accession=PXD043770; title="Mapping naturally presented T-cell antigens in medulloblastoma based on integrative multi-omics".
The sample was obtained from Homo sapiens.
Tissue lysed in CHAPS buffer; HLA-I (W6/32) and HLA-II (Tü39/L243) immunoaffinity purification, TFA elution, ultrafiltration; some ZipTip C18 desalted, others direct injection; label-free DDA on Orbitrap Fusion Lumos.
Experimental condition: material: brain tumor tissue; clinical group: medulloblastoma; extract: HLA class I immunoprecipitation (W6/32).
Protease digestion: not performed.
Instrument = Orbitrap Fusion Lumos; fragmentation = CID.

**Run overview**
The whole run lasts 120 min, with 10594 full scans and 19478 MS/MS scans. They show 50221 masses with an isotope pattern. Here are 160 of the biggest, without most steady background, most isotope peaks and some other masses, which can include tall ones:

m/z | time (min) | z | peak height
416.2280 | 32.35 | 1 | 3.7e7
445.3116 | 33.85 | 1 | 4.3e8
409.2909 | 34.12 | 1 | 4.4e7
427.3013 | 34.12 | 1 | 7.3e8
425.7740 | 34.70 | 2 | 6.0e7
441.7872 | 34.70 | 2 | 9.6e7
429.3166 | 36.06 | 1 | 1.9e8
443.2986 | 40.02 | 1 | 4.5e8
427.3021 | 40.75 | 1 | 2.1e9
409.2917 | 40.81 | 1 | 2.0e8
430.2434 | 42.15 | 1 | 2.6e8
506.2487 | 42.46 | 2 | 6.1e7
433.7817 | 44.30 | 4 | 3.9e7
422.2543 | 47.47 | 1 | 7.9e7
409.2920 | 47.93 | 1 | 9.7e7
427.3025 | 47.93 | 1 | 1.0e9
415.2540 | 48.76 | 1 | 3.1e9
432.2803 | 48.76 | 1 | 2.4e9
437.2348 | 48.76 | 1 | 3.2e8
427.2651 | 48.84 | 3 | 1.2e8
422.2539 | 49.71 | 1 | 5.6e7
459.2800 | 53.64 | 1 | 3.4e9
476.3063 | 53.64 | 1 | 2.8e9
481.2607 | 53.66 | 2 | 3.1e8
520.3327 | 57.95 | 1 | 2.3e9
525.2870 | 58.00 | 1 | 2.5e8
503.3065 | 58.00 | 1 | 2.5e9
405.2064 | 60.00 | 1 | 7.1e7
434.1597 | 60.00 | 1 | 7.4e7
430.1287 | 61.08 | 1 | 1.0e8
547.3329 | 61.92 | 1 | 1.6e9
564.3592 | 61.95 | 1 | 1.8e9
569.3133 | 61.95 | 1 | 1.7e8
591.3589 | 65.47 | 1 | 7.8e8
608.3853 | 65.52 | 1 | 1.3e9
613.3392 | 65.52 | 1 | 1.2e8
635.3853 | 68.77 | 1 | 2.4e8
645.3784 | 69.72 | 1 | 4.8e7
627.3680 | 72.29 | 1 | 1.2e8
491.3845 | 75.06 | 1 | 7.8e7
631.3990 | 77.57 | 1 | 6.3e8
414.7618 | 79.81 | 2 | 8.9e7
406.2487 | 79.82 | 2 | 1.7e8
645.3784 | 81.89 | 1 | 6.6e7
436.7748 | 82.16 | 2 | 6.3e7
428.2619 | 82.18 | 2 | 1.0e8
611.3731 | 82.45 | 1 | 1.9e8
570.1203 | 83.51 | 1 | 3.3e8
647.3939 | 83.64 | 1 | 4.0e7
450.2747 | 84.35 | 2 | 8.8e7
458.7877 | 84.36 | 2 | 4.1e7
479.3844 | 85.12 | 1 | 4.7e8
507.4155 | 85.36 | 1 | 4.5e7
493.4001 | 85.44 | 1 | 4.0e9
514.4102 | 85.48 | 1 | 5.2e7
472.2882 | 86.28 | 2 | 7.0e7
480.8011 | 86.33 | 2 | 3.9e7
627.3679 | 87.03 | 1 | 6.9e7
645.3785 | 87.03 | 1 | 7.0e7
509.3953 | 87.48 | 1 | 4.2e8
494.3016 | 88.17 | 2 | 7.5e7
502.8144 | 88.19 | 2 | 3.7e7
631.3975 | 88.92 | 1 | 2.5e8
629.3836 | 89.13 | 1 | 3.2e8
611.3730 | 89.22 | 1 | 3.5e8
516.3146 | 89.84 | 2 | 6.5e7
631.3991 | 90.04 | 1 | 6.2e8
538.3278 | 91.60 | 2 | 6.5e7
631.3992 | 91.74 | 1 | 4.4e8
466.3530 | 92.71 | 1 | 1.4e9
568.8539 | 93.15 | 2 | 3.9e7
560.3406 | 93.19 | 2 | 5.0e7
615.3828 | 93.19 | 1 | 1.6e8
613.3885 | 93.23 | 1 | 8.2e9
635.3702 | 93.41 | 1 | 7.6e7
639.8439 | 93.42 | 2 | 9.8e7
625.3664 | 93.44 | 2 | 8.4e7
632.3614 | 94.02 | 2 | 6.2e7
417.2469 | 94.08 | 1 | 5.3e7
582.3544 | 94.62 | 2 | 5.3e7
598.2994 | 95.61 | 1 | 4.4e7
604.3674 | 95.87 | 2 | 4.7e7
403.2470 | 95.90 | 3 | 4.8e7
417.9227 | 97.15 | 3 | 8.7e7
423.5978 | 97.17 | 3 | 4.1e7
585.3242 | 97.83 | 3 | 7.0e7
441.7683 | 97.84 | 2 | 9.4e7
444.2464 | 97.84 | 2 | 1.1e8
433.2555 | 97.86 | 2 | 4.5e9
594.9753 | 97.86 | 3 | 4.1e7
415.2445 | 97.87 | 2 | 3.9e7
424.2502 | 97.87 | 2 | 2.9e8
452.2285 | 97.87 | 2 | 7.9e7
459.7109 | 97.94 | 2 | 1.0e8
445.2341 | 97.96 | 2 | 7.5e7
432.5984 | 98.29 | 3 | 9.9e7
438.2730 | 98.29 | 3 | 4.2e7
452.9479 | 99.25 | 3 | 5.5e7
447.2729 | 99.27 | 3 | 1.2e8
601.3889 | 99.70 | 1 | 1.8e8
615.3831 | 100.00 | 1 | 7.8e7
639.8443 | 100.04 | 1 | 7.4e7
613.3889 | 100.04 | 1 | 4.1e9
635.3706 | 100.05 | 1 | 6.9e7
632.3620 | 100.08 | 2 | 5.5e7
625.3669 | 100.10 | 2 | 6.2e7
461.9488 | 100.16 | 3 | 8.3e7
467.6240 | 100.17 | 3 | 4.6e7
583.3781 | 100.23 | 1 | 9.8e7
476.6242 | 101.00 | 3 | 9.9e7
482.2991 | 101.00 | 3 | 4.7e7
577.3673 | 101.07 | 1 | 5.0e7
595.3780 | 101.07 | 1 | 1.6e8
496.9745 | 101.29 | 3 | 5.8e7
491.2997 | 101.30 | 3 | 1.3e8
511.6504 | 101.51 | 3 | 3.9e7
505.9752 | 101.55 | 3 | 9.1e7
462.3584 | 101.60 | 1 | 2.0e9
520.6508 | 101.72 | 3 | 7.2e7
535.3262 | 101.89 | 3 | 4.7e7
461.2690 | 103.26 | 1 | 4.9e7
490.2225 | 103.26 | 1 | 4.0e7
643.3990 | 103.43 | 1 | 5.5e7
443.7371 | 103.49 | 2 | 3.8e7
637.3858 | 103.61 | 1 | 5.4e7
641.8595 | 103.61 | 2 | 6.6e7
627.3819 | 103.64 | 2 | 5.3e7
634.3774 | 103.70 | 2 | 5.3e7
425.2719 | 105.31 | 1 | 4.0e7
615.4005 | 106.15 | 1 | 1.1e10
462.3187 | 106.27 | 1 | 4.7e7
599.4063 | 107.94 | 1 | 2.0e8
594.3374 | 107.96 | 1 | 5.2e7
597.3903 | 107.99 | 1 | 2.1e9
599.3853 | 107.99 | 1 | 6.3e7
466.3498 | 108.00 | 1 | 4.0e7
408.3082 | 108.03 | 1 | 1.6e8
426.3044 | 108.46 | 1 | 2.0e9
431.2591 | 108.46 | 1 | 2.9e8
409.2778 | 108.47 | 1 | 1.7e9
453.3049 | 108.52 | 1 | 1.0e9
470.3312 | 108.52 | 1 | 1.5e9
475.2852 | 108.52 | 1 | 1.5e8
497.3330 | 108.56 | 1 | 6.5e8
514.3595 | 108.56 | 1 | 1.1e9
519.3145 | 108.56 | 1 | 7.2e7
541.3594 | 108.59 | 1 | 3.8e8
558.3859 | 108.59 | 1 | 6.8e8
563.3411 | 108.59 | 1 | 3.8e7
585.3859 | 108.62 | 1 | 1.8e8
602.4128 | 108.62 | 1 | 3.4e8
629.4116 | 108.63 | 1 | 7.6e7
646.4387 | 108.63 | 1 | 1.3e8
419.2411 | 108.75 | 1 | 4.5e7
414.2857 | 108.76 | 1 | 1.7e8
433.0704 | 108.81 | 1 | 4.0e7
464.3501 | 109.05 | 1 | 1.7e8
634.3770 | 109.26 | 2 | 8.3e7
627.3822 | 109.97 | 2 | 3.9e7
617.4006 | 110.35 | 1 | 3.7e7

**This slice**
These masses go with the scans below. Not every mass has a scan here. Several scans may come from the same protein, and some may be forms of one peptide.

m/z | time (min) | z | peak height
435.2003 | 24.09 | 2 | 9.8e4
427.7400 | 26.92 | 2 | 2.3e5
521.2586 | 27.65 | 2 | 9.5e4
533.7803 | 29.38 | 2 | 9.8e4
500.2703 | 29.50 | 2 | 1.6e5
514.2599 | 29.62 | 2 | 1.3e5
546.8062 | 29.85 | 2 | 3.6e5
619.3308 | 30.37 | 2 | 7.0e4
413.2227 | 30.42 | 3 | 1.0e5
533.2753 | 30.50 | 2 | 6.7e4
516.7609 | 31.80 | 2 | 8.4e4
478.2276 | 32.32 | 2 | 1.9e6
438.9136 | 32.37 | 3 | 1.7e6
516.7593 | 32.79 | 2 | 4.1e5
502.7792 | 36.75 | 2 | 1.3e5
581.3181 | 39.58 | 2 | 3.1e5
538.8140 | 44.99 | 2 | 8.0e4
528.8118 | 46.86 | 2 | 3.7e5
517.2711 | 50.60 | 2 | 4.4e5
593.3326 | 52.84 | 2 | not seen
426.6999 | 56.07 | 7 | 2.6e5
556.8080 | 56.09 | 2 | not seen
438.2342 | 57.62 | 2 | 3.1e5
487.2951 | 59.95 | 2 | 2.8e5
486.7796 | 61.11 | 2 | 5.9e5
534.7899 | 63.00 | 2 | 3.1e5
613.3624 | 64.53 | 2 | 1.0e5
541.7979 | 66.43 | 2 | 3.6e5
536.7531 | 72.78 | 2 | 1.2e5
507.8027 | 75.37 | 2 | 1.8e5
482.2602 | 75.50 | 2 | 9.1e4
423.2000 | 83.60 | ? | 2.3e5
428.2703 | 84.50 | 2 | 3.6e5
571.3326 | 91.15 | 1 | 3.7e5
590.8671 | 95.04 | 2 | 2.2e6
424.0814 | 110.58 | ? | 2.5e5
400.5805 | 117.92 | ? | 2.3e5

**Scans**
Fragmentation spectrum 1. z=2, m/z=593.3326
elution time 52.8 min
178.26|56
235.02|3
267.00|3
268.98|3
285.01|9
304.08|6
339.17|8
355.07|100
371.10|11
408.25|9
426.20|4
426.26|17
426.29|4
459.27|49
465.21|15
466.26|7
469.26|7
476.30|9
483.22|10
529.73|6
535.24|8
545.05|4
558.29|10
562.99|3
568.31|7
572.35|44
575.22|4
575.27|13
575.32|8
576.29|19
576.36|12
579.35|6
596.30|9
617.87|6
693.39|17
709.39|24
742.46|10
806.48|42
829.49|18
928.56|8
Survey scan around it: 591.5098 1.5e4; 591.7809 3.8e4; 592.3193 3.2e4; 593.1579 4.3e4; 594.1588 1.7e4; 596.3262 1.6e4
Peak labels: 459.27 -> y4 | 572.35 -> y5 | 742.46 -> y7 | 829.49 -> y8 | 928.56 -> y9 | 339.17 -> b3-H2O | 426.20 -> b4-H2O | 483.22 -> b5-H2O | 596.30 -> b6-H2O | 709.39 -> b7-H2O
Suggested sequence: EQVSGIIGNLR, probability 99%
From: Synaptosomal-associated protein 25 (SNAP25, P60880)

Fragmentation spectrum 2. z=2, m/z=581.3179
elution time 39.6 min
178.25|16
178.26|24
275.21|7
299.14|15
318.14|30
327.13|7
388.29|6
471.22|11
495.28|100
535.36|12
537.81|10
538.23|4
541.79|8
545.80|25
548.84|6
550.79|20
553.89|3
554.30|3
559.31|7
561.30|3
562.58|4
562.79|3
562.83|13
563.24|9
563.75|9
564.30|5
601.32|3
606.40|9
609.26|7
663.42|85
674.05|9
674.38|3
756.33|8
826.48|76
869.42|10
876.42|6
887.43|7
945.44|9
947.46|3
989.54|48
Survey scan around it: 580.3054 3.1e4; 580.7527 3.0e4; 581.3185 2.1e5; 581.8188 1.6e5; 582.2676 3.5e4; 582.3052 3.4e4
Peak labels: 275.21 -> y2 | 388.29 -> y3 | 535.36 -> y4 | 606.40 -> y5 | 663.42 -> y6 | 826.48 -> y7 | 989.54 -> y8 | 495.28 -> y8++ | 545.80 -> y9++ | 887.43 -> b8 | 318.14 -> b3-H2O | 538.23 -> b5-H2O | 609.26 -> b6-H2O | 756.33 -> b7-H2O | 869.42 -> b8-H2O | 299.14 -> int. YY-CO | 327.13 -> int. YY
Suggested sequence: ATYYGAFIKK, probability 99%
From: TRAF2 and NCK-interacting protein kinase (TNIK, Q9UKE5) (or a close relative)

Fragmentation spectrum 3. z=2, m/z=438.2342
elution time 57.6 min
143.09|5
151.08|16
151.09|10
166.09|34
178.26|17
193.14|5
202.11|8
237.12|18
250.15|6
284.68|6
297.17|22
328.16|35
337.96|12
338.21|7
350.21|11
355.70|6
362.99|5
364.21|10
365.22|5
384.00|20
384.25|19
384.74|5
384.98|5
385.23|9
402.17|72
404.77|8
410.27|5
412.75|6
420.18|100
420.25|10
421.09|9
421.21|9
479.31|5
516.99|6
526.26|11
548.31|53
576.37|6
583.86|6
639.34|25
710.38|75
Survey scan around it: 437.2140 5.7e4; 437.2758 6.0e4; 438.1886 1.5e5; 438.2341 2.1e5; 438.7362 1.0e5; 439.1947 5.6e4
Peak labels: 166.09 -> y1 | 237.12 -> y2 | 350.21 -> y3 | 548.31 -> y5 | 328.16 -> b4 | 526.26 -> b6 | 639.34 -> b7 | 710.38 -> b8
Suggested sequence: AAANPTLAF, probability 99%
From: Pumilio homolog 2 (PUM2, Q8TB72)

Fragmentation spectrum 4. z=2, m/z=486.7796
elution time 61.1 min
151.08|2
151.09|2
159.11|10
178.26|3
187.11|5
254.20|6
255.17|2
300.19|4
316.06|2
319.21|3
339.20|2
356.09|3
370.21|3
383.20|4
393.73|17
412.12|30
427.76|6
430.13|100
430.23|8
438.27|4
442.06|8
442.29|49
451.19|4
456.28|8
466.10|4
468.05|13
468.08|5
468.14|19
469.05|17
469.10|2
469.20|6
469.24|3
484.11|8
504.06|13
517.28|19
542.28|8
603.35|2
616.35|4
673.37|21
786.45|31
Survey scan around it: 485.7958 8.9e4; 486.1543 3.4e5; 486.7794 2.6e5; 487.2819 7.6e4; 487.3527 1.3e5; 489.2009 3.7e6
Peak labels: 370.21 -> y3 | 517.28 -> y4 | 616.35 -> y5 | 673.37 -> y6 | 786.45 -> y7 | 393.73 -> y7++ | 187.11 -> b2 | 300.19 -> b3 | 456.28 -> b5 | 603.35 -> b6 | 339.20 -> b4-H2O | 438.27 -> b5-H2O | 159.11 -> a2
Suggested sequence: SVIGVFITH, probability 99%
From: Sodium/potassium/calcium exchanger 4 (SLC24A4, Q8NFF2)

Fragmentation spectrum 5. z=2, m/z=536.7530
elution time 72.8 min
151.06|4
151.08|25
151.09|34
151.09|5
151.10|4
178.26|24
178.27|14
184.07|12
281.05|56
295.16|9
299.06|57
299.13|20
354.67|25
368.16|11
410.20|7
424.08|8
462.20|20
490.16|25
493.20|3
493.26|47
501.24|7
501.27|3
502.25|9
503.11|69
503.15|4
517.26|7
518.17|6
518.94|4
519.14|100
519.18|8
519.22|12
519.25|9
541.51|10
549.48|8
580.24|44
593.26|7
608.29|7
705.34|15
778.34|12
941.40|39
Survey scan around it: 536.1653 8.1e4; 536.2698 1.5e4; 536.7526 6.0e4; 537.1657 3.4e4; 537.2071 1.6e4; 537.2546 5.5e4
Peak labels: 295.16 -> y2 | 493.26 -> y4 | 608.29 -> y5 | 705.34 -> y6 | 368.16 -> b3 | 580.24 -> b5 | 778.34 -> b7 | 941.40 -> b8
Suggested sequence: FGYPDPTYL, probability 95%
From: Probable E3 ubiquitin-protein ligase DTX3 (DTX3, Q8N9I9)

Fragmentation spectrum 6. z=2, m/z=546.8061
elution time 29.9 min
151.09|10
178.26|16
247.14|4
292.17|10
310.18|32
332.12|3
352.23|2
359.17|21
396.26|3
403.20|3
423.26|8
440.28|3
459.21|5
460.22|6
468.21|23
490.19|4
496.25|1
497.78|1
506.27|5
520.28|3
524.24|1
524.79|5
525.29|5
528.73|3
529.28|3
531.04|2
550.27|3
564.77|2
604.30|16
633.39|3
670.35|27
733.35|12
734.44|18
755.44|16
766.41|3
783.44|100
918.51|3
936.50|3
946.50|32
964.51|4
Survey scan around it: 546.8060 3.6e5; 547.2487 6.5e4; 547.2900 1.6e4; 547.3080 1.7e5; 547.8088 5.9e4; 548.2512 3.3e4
Peak labels: 310.18 -> y2 | 423.26 -> y3 | 633.39 -> y5 | 734.44 -> y6 | 936.50 -> y8 | 359.17 -> b3 | 460.22 -> b4 | 670.35 -> b6 | 783.44 -> b7 | 946.50 -> b8 | 292.17 -> y2-H2O | 766.41 -> b7-NH3 | 755.44 -> a7 | 918.51 -> a8
Suggested sequence: RSDTPLIYK, probability 99%
From: Isoleucine--tRNA ligase, cytoplasmic (IARS1, P41252)

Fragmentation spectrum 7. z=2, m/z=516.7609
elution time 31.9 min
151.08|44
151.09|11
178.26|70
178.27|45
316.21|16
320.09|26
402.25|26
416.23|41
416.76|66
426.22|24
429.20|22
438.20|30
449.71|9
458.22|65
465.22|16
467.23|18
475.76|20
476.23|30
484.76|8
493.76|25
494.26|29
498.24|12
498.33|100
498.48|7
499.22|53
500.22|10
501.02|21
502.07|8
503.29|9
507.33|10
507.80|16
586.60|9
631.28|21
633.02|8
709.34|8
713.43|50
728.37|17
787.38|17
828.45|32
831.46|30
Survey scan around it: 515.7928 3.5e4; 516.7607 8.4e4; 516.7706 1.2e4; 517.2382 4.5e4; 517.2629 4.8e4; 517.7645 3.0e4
Peak labels: 402.25 -> y3 | 503.29 -> y4 | 713.43 -> y6 | 828.45 -> y7 | 320.09 -> b3 | 631.28 -> b6 | 787.38 -> b7 | 458.22 -> b8++ | 449.71 -> b8-NH3++ | 484.76 -> p-CH4SO++
Suggested sequence: GM[Oxidation]DPITRQV, probability 99%
From: E3 ubiquitin-protein ligase UBR2 (UBR2, Q8IWV8)

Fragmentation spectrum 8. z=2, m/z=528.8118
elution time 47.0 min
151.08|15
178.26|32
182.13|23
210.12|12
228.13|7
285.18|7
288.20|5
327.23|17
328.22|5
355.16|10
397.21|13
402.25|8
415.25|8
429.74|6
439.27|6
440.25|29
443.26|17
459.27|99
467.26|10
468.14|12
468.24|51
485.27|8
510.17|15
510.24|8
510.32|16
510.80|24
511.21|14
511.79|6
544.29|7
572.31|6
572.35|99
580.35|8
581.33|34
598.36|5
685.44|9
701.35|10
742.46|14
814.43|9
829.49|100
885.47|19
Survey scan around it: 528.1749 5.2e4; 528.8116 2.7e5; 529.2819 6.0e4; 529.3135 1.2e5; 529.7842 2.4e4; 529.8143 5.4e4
Against scan 1, this peptide measures about 129.04 Da lighter. Recurring here: that scan's y4, y5, y7 and y8.
Peak labels: 288.20 -> y2 | 402.25 -> y3 | 459.27 -> y4 | 572.35 -> y5 | 685.44 -> y6 | 742.46 -> y7 | 829.49 -> y8 | 415.25 -> y8++ | 228.13 -> b2 | 485.27 -> b5 | 598.36 -> b6 | 210.12 -> b2-H2O | 355.16 -> b4-NH3 | 467.26 -> b5-H2O | 468.24 -> b5-NH3 | 580.35 -> b6-H2O | 581.33 -> b6-NH3
Suggested sequence: QVSGIIGNLR, probability 99%
From: Synaptosomal-associated protein 25 (SNAP25, P60880)
Likely also present: ATALEYVYK [z=2] - 572.31 -> y4 | 701.35 -> y5 | 814.43 -> y6 | 885.47 -> y7

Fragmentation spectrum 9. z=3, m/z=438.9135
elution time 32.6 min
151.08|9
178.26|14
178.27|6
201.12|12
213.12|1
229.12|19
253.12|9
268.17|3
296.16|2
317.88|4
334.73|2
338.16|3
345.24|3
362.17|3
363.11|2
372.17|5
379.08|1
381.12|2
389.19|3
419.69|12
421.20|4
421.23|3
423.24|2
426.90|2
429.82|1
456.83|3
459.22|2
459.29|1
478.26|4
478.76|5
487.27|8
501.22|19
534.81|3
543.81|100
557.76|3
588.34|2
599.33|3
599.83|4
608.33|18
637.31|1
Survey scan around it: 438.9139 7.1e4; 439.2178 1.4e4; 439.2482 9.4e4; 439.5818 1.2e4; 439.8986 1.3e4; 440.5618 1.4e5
Peak labels: no assignments
Suggested sequence: unknown

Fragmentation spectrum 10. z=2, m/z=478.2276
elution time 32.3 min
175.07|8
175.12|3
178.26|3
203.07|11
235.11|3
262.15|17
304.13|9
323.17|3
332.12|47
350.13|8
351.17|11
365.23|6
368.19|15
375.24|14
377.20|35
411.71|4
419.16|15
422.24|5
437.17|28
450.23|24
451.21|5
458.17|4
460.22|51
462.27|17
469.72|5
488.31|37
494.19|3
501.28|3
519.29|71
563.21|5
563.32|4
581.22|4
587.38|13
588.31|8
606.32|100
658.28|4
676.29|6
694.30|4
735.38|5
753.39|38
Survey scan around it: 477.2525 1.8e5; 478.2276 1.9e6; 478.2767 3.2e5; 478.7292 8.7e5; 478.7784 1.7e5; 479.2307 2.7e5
Peak labels: 175.12 -> y1 | 262.15 -> y2 | 375.24 -> y3 | 462.27 -> y4 | 519.29 -> y5 | 606.32 -> y6 | 753.39 -> y7 | 377.20 -> y7++ | 203.07 -> b2 | 350.13 -> b3 | 437.17 -> b4 | 494.19 -> b5 | 581.22 -> b6 | 694.30 -> b7 | 501.28 -> y5-H2O | 588.31 -> y6-H2O | 735.38 -> y7-H2O | 368.19 -> y7-H2O++ | 411.71 -> y8-H2O++ | 332.12 -> b3-H2O | 419.16 -> b4-H2O | 563.21 -> b6-H2O | 676.29 -> b7-H2O | 175.07 -> a2 | 235.11 -> int. SF
Suggested sequence: DSFSGSISR, probability 99%
From: TRAF2 and NCK-interacting protein kinase (TNIK, Q9UKE5)

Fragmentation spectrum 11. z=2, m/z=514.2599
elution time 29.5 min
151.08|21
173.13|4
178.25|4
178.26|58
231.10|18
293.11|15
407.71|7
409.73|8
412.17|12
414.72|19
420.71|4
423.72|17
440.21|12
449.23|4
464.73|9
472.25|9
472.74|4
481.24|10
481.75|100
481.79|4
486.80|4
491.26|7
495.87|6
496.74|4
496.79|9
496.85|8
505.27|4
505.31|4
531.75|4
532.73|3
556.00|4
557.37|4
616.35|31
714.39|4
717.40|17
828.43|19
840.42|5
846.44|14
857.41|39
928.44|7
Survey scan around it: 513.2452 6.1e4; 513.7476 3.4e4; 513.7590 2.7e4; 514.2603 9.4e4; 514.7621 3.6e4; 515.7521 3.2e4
Peak labels: 412.17 -> y3 | 857.41 -> y7 | 928.44 -> y8 | 464.73 -> y8++ | 616.35 -> b6 | 717.40 -> b7 | 846.44 -> b8 | 423.72 -> b8++ | 293.11 -> y2-H2O | 828.43 -> b8-H2O | 414.72 -> b8-H2O++
Suggested sequence: VAKM[Oxidation]GITEY, probability 95%
From: Isoleucine--tRNA ligase, cytoplasmic (IARS1, P41252)

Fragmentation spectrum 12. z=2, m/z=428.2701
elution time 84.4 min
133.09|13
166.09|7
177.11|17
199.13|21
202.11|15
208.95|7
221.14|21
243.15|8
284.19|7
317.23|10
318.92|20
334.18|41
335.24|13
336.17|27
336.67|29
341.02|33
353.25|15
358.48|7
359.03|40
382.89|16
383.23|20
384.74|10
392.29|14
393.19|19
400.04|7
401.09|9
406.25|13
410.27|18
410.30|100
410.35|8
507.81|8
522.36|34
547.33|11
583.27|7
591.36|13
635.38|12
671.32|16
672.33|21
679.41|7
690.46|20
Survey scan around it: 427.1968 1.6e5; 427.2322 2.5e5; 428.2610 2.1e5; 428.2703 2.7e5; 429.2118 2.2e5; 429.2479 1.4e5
Peak labels: no assignments
Suggested sequence: not identified

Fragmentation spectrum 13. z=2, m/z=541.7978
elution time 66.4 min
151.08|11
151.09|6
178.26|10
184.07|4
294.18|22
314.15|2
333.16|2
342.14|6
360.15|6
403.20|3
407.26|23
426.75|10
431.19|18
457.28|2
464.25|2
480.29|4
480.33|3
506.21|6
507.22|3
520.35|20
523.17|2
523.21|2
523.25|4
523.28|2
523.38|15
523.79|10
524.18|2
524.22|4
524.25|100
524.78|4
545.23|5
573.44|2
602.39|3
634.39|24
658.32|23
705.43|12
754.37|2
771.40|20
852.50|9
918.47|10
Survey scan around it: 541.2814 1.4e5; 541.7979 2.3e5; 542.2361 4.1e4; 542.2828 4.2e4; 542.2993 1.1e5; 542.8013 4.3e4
Peak labels: 294.18 -> y2 | 407.26 -> y3 | 520.35 -> y4 | 634.39 -> y5 | 705.43 -> y6 | 852.50 -> y7 | 426.75 -> y7++ | 360.15 -> b3-H2O | 431.19 -> b4-H2O | 545.23 -> b5-H2O | 658.32 -> b6-H2O | 771.40 -> b7-H2O | 918.47 -> b8-H2O | 333.16 -> int. FAN
Suggested sequence: ETFANIIFK, probability 99%
From: Inter-alpha-trypsin inhibitor heavy chain H5 (ITIH5, Q86UX2)

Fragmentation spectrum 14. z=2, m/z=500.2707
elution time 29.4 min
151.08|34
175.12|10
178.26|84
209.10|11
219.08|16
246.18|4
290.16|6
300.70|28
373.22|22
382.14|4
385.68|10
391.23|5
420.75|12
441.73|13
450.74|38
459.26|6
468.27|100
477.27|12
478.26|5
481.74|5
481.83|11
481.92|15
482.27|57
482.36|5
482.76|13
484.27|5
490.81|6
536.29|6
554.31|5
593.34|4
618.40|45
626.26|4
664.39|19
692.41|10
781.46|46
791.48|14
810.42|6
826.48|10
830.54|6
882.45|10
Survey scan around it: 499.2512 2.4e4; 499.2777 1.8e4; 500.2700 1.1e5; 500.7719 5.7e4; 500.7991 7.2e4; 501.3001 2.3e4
Peak labels: 246.18 -> y2 | 618.40 -> y5 | 781.46 -> y6 | 391.23 -> y6++ | 219.08 -> b2 | 382.14 -> b3 | 626.26 -> b5 | 882.45 -> b7 | 441.73 -> b7++ | 468.27 -> p-CH4SO++ | 373.22 -> int. PFK | 536.29 -> int. YPFK
Suggested sequence: AM[Oxidation]YPFKKV, probability 99%
From: Selenoprotein N (SELENON, Q9NZV5)

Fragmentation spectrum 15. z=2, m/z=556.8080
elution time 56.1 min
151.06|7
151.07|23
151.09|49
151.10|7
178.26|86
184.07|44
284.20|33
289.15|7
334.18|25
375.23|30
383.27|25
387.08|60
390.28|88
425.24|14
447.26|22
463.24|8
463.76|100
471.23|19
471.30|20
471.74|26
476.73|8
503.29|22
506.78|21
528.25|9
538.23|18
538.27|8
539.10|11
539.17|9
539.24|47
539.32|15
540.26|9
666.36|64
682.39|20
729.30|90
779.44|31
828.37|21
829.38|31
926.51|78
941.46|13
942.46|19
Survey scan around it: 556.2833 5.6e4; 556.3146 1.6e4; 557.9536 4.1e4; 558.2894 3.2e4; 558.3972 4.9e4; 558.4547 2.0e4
Peak labels: 375.23 -> y3 | 503.29 -> y4 | 666.36 -> y5 | 779.44 -> y6 | 926.51 -> y7 | 463.76 -> y7++ | 334.18 -> b3 | 447.26 -> b4
Suggested sequence: SVFLYQSLR, probability 99%
From: Transmembrane protein 201 (TMEM201, Q5SNT2)

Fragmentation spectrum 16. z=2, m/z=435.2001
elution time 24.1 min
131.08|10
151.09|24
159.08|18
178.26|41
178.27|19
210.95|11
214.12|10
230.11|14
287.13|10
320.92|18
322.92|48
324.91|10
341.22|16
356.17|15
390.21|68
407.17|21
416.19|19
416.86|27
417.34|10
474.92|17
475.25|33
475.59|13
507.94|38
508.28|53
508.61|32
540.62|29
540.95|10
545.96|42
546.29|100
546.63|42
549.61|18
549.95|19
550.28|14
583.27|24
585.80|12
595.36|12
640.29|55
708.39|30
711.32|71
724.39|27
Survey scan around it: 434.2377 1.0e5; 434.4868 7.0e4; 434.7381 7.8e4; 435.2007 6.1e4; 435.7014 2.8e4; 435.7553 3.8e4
Peak labels: 583.27 -> y5 | 640.29 -> y6 | 711.32 -> y7 | 356.17 -> y7++ | 159.08 -> b2 | 230.11 -> b3 | 287.13 -> b4 | 416.19 -> b5-H2O | 131.08 -> a2
Suggested sequence: SAAGFCASR, probability 90%
From: Platelet factor 4 (PF4, P02776)

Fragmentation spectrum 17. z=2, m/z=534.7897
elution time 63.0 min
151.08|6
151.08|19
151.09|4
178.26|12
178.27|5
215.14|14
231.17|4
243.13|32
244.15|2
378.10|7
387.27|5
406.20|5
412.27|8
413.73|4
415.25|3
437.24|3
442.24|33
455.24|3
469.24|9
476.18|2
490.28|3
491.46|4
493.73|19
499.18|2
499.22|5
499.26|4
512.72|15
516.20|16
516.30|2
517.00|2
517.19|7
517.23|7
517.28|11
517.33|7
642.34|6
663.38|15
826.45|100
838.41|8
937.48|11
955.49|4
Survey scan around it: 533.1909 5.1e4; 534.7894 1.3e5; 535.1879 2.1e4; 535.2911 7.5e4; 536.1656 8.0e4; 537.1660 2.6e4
Peak labels: 231.17 -> y2 | 387.27 -> y3 | 663.38 -> y5 | 826.45 -> y6 | 413.73 -> y6++ | 955.49 -> y7 | 243.13 -> b2 | 406.20 -> b3 | 838.41 -> b6 | 937.48 -> b7 | 469.24 -> b7++ | 517.23 -> b4-H2O | 215.14 -> a2
Suggested sequence: IEYEFRVI, probability 99%
From: Integrin alpha-6 (ITGA6, P23229)

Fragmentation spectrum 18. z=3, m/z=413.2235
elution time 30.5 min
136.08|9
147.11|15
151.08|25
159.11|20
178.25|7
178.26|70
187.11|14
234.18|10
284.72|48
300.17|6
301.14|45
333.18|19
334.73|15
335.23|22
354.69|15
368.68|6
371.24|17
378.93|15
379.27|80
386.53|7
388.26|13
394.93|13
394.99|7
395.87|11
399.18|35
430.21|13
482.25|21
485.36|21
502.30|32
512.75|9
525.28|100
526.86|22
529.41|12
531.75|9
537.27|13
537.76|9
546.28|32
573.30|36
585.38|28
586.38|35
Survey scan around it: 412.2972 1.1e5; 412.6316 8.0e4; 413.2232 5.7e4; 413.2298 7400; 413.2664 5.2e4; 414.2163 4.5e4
Peak labels: 147.11 -> y1 | 388.26 -> y3 | 502.30 -> y4 | 333.18 -> y5++ | 371.24 -> b3 | 573.30 -> b5 | 368.68 -> b6++ | 482.25 -> b8++ | 546.28 -> b9++ | 537.27 -> b9-H2O++ | 537.76 -> b9-NH3++ | 136.08 -> imm(Y)
Suggested sequence: RTLSDYNIQK, probability 99%
From: Ubiquitin-ribosomal protein eL40 fusion protein (UBA52, P62987) (or a close relative)

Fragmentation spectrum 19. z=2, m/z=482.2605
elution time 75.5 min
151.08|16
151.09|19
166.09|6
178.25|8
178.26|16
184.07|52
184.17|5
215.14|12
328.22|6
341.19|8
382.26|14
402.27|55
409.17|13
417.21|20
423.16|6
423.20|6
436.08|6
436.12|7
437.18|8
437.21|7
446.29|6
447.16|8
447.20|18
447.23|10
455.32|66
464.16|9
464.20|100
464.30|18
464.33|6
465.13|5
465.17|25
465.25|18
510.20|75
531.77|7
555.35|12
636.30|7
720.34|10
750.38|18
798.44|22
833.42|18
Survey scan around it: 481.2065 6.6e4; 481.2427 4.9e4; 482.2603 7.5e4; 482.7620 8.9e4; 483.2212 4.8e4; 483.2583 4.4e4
Peak labels: 166.09 -> y1 | 409.17 -> y3 | 636.30 -> y6 | 215.14 -> b2 | 328.22 -> b3 | 555.35 -> b6 | 798.44 -> b8
Suggested sequence: TILGGLNEF, probability 90%
From: Ubiquitin-conjugating enzyme E2 H (UBE2H, P62256)

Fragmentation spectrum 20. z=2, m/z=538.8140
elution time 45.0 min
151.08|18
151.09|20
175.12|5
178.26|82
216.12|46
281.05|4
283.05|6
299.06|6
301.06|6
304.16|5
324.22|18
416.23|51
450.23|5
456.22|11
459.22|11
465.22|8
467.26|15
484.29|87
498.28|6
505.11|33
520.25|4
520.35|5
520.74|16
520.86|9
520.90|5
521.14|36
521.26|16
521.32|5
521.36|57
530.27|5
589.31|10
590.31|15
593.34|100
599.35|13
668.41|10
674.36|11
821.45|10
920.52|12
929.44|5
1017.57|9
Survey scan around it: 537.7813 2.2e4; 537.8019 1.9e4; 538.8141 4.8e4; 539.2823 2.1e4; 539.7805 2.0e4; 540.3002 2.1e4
Peak labels: 175.12 -> y1 | 593.34 -> y5 | 821.45 -> y7 | 920.52 -> y8 | 484.29 -> b4 | 668.41 -> b6 | 467.26 -> b4-NH3
Suggested sequence: RVIDLAFSR, probability 99%
From: Cholesterol 24-hydroxylase (CYP46A1, Q9Y6A2)

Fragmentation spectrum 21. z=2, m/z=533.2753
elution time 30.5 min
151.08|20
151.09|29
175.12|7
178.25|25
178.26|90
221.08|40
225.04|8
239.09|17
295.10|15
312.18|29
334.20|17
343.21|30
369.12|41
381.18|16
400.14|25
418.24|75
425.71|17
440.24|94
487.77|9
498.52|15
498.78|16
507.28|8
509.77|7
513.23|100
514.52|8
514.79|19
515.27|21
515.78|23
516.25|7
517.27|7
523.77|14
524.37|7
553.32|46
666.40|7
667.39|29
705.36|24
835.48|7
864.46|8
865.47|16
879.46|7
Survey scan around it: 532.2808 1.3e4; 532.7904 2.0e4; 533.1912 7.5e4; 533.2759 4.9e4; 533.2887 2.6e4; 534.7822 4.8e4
Peak labels: 175.12 -> y1 | 312.18 -> y2 | 440.24 -> y3 | 553.32 -> y4 | 666.40 -> y5 | 400.14 -> b4 | 513.23 -> b5
Suggested sequence: [Gln->pyro-Glu]-QSSNLIQHR, probability 99%
From: Zinc finger protein 22 (ZNF22, P17026)

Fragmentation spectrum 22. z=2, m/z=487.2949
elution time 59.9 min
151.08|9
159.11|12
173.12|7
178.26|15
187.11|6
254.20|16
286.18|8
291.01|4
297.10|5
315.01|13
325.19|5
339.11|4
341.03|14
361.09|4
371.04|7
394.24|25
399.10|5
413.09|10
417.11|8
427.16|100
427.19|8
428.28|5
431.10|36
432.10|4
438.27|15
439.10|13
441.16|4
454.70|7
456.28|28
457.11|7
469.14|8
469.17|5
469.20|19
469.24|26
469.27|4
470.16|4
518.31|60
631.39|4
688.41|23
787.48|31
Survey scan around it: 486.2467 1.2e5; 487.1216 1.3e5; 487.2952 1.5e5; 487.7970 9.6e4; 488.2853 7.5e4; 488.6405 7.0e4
Peak labels: 518.31 -> y4 | 631.39 -> y5 | 688.41 -> y6 | 787.48 -> y7 | 394.24 -> y7++ | 187.11 -> b2 | 286.18 -> b3 | 456.28 -> b5 | 325.19 -> b4-H2O | 438.27 -> b5-H2O | 159.11 -> a2 | 428.28 -> a5
Suggested sequence: SVVGIPVFR, probability 99%
From: U6 snRNA (guanine-N(2))-methyltransferase THUMPD2 (THUMPD2, Q9BTF0)

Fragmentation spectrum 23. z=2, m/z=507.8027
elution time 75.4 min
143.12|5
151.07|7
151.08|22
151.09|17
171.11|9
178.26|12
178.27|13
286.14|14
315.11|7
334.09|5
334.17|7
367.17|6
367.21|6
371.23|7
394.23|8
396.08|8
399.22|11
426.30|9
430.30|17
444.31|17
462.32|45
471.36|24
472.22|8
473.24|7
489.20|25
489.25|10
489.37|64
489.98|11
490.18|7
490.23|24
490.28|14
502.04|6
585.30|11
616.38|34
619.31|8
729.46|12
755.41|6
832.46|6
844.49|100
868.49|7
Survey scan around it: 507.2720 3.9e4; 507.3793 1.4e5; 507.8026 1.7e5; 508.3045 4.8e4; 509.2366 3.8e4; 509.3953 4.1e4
Peak labels: 616.38 -> y5 | 729.46 -> y6 | 844.49 -> y7 | 171.11 -> b2 | 286.14 -> b3 | 399.22 -> b4 | 755.41 -> b7 | 868.49 -> b8 | 143.12 -> a2 | 371.23 -> a4
Suggested sequence: GIDIERALK, probability 90%
From: Glutamate receptor 3 (GRIA3, P42263)

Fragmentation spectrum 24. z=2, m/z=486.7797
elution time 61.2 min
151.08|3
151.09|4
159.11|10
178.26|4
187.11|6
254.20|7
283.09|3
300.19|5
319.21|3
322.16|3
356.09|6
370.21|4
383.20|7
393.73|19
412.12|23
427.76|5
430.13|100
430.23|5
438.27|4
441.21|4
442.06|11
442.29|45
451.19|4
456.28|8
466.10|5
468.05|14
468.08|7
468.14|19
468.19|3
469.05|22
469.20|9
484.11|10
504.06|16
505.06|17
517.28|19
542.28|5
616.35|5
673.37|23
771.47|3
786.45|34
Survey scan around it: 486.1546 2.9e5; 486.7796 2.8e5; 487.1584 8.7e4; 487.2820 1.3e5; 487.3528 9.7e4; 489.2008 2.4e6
Same precursor as scan 4 and at about the same time. Recurring here: scan 4's b3, b5, y3, y4, y5, y6, y7 and y7++.
Peak labels: 370.21 -> y3 | 517.28 -> y4 | 616.35 -> y5 | 673.37 -> y6 | 786.45 -> y7 | 393.73 -> y7++ | 187.11 -> b2 | 300.19 -> b3 | 456.28 -> b5 | 438.27 -> b5-H2O | 159.11 -> a2
Suggested sequence: SVIGVFITH, probability 99%
From: Sodium/potassium/calcium exchanger 4 (SLC24A4, Q8NFF2)

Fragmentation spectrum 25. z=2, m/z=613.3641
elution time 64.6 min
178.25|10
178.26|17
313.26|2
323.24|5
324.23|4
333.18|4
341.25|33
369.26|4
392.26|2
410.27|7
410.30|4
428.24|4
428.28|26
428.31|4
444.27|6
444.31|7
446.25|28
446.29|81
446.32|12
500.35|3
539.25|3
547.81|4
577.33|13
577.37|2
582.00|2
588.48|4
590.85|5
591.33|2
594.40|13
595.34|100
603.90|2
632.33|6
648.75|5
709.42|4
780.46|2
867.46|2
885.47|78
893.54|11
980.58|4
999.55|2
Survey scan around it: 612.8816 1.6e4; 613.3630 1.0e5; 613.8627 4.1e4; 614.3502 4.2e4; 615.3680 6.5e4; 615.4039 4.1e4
Peak labels: 333.18 -> y3 | 632.33 -> y6 | 885.47 -> y9 | 341.25 -> b3 | 594.40 -> b6 | 709.42 -> b7 | 780.46 -> b8 | 893.54 -> b9 | 980.58 -> b10 | 547.81 -> b11++ | 867.46 -> y9-H2O | 323.24 -> b3-H2O | 324.23 -> b3-NH3 | 577.37 -> b6-NH3 | 313.26 -> a3
Suggested sequence: KVLPGVDALSNI, probability 99%
From: Phosphoglycerate kinase 1 (PGK1, P00558)

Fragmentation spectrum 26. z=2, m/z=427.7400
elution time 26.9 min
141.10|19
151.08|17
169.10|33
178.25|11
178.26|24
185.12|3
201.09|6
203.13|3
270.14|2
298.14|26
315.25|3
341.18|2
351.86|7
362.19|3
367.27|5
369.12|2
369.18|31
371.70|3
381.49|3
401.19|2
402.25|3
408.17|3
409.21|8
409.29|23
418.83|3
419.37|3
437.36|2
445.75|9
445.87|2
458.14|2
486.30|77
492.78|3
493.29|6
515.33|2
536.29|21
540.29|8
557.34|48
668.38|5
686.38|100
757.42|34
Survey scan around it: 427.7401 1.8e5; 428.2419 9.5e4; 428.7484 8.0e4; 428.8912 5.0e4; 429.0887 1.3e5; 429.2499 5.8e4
Peak labels: 486.30 -> y4 | 557.34 -> y5 | 686.38 -> y6 | 757.42 -> y7 | 169.10 -> b2 | 298.14 -> b3 | 369.18 -> b4 | 362.19 -> b7++ | 668.38 -> y6-H2O | 141.10 -> a2 | 270.14 -> a3 | 341.18 -> a4 | 201.09 -> int. AE
Suggested sequence: PAEAPRTL, probability 95%
From: Brevican core protein (BCAN, Q96GW7)

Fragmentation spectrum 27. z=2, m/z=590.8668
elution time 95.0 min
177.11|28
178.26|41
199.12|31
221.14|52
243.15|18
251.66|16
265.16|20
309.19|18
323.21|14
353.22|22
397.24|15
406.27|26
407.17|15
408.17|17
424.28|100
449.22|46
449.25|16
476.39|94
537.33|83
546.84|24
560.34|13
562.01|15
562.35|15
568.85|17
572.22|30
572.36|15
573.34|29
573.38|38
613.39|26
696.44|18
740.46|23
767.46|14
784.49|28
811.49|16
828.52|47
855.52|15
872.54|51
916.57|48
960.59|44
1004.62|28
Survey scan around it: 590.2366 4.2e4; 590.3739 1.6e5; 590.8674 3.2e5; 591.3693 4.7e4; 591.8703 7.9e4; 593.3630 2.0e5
Peak labels: no assignments
Suggested sequence: no reliable match

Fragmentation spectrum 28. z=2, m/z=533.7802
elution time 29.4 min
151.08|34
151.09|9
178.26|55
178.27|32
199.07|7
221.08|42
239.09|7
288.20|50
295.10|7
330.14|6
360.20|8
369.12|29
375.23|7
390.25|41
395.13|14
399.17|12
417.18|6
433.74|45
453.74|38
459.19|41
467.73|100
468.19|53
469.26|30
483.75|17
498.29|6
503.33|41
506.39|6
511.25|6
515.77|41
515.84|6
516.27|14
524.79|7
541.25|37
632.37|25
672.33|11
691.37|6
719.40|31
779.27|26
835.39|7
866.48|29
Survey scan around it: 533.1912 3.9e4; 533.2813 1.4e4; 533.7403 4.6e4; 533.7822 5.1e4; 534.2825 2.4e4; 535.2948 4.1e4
Peak labels: 390.25 -> y3 | 503.33 -> y4 | 632.37 -> y5 | 719.40 -> y6 | 360.20 -> y6++ | 866.48 -> y7 | 433.74 -> y7++ | 469.26 -> y8++ | 330.14 -> b3-H2O | 417.18 -> b4-H2O
Suggested sequence: EAFSELSKR, probability 99%
From: Epidermal growth factor receptor kinase substrate 8 (EPS8, Q12929)

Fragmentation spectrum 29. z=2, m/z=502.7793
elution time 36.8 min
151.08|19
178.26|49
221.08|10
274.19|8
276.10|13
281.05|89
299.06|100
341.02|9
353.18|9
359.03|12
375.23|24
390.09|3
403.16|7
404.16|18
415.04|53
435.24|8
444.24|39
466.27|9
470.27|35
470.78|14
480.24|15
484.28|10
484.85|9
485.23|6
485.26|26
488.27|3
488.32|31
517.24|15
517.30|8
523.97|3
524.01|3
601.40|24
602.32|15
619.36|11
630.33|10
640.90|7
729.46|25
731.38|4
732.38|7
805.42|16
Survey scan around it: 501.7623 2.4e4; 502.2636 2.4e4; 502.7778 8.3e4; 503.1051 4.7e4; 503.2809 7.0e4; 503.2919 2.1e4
Peak labels: 274.19 -> y2 | 375.23 -> y3 | 488.32 -> y4 | 601.40 -> y5 | 729.46 -> y6 | 276.10 -> b2 | 404.16 -> b3 | 517.24 -> b4 | 630.33 -> b5 | 731.38 -> b6 | 444.24 -> b7++ | 435.24 -> b7-H2O++ | 470.78 -> p-CH4SO++
Suggested sequence: M[Oxidation]QQILTRV, probability 99%
From: Nucleolar GTP-binding protein 2 (GNL2, Q13823)

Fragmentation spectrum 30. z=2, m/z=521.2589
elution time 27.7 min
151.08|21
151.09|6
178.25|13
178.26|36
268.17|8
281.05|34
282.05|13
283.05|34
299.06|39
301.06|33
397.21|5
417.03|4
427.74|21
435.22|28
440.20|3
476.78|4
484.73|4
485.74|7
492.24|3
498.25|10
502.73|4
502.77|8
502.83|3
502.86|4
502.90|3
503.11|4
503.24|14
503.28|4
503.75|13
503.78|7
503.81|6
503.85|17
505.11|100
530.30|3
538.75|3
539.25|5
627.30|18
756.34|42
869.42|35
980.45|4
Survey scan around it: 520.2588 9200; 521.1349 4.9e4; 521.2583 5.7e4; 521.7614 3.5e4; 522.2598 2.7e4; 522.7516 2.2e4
Peak labels: 397.21 -> y3 | 498.25 -> y4 | 627.30 -> y5 | 756.34 -> y6 | 869.42 -> y7 | 435.22 -> y7++ | 485.74 -> y8++ | 268.17 -> b3-H2O
Suggested sequence: ATIEETYSK, probability 99%
From: F-BAR domain only protein 1 (FCHO1, O14526)

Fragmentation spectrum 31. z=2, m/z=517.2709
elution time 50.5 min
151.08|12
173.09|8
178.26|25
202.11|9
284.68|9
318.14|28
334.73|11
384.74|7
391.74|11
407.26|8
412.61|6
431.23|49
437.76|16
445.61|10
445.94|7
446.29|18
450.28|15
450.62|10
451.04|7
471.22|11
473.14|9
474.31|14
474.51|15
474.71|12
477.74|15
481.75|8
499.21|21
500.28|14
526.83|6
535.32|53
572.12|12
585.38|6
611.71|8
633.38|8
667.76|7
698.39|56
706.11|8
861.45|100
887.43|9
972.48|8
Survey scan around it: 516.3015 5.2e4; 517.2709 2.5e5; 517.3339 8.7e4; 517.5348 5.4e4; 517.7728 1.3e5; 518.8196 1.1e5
Compared with scan 2, the neutral mass is about 128.09 Da lighter. Recurring here: that scan's b8. Moved by the same mass, divided by the ion's charge: that scan's y4 to 407.26 (y3 here), y6 to 535.32 (y5 here), y7 to 698.39 (y6 here), y8 to 861.45 (y7 here), y8++ to 431.23 (y7++ here).
Peak labels: 407.26 -> y3 | 535.32 -> y5 | 698.39 -> y6 | 861.45 -> y7 | 431.23 -> y7++ | 481.75 -> y8++ | 173.09 -> b2 | 499.21 -> b4 | 887.43 -> b8 | 318.14 -> b3-H2O | 471.22 -> a4
Suggested sequence: ATYYGAFIK, probability 99%
From: TRAF2 and NCK-interacting protein kinase (TNIK, Q9UKE5) (or a close relative)

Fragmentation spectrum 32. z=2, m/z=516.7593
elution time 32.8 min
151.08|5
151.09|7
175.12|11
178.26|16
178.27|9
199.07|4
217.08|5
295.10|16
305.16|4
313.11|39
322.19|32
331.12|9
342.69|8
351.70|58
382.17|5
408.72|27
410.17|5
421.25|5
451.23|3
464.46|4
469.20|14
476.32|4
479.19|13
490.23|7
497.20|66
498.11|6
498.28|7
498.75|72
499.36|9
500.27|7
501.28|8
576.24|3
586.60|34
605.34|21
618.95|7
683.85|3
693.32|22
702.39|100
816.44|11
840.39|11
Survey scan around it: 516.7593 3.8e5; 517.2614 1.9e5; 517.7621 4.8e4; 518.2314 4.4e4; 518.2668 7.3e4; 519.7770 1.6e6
Peak labels: 175.12 -> y1 | 322.19 -> y2 | 421.25 -> y3 | 605.34 -> y5 | 702.39 -> y6 | 351.70 -> y6++ | 816.44 -> y7 | 408.72 -> y7++ | 217.08 -> b2 | 331.12 -> b3 | 305.16 -> y2-NH3 | 501.28 -> y4-NH3 | 342.69 -> y6-H2O++ | 199.07 -> b2-H2O | 313.11 -> b3-H2O | 410.17 -> b4-H2O | 497.20 -> b5-H2O | 693.32 -> b7-H2O | 840.39 -> b8-H2O
Suggested sequence: ESNPSPVFR, probability 99%
From: G-protein coupled receptor-associated sorting protein 1 (GPRASP1, Q5JY77)

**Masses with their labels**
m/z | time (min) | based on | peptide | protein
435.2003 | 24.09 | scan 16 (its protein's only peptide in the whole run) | SAAGFCASR | PF4 (rests on one peptide)
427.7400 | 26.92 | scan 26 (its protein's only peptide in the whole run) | PAEAPRTL | BCAN (rests on one peptide)
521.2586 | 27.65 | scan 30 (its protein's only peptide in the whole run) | ATIEETYSK | FCHO1 (rests on one peptide)
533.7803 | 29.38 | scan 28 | EAFSELSKR | EPS8
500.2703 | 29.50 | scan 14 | AM[Oxidation]YPFKKV | SELENON
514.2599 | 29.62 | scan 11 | VAKM[Oxidation]GITEY | IARS1
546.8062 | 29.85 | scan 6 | RSDTPLIYK | IARS1
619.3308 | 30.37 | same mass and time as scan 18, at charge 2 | RTLSDYNIQK | UBA52 (or a close relative)
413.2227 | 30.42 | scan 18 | RTLSDYNIQK | UBA52 (or a close relative)
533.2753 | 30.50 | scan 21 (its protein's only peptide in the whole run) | [Gln->pyro-Glu]-QSSNLIQHR | ZNF22 (rests on one peptide)
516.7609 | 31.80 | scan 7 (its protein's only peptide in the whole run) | GM[Oxidation]DPITRQV | UBR2 (rests on one peptide)
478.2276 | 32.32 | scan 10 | DSFSGSISR | TNIK
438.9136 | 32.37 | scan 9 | unlabelled | -
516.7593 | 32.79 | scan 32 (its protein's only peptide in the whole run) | ESNPSPVFR | GPRASP1 (rests on one peptide)
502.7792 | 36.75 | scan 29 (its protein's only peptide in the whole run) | M[Oxidation]QQILTRV | GNL2 (rests on one peptide)
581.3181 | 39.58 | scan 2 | ATYYGAFIKK | TNIK (or a close relative)
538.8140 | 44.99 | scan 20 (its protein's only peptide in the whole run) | RVIDLAFSR | CYP46A1 (rests on one peptide)
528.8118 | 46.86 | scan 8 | QVSGIIGNLR | SNAP25
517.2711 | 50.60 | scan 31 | ATYYGAFIK | TNIK (or a close relative)
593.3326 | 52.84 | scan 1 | EQVSGIIGNLR | SNAP25
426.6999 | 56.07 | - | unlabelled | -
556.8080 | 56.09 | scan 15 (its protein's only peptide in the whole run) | SVFLYQSLR | TMEM201 (rests on one peptide)
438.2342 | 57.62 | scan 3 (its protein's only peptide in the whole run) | AAANPTLAF | PUM2 (rests on one peptide)
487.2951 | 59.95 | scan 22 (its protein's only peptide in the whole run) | SVVGIPVFR | THUMPD2 (rests on one peptide)
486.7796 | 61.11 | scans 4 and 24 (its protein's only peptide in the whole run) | SVIGVFITH | SLC24A4 (rests on one peptide)
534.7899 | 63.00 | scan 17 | IEYEFRVI | ITGA6
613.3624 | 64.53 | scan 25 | KVLPGVDALSNI | PGK1
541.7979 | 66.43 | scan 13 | ETFANIIFK | ITIH5
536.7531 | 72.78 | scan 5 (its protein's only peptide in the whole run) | FGYPDPTYL | DTX3 (rests on one peptide)
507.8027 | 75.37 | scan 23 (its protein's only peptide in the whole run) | GIDIERALK | GRIA3 (rests on one peptide)
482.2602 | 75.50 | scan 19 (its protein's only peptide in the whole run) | TILGGLNEF | UBE2H (rests on one peptide)
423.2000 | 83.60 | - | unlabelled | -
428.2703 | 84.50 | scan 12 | unlabelled | -
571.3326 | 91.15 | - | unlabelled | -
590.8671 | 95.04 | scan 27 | unlabelled | -
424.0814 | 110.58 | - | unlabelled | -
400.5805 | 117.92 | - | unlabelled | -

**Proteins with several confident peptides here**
- Scans 1 and 8: 2 peptides of Synaptosomal-associated protein 25 (SNAP25, P60880). These scans cover residues 151-161 of its 206 residues.
- Scans 2, 10 and 31: 3 peptides of TRAF2 and NCK-interacting protein kinase (TNIK, Q9UKE5). These scans cover residues 83-92 and 891-899 of its 1360 residues. 2 of the peptides could also come from a close relative.
- Scans 6 and 11: 2 peptides of Isoleucine--tRNA ligase, cytoplasmic (IARS1, P41252). These scans cover residues 108-116 and 402-410 of its 1262 residues.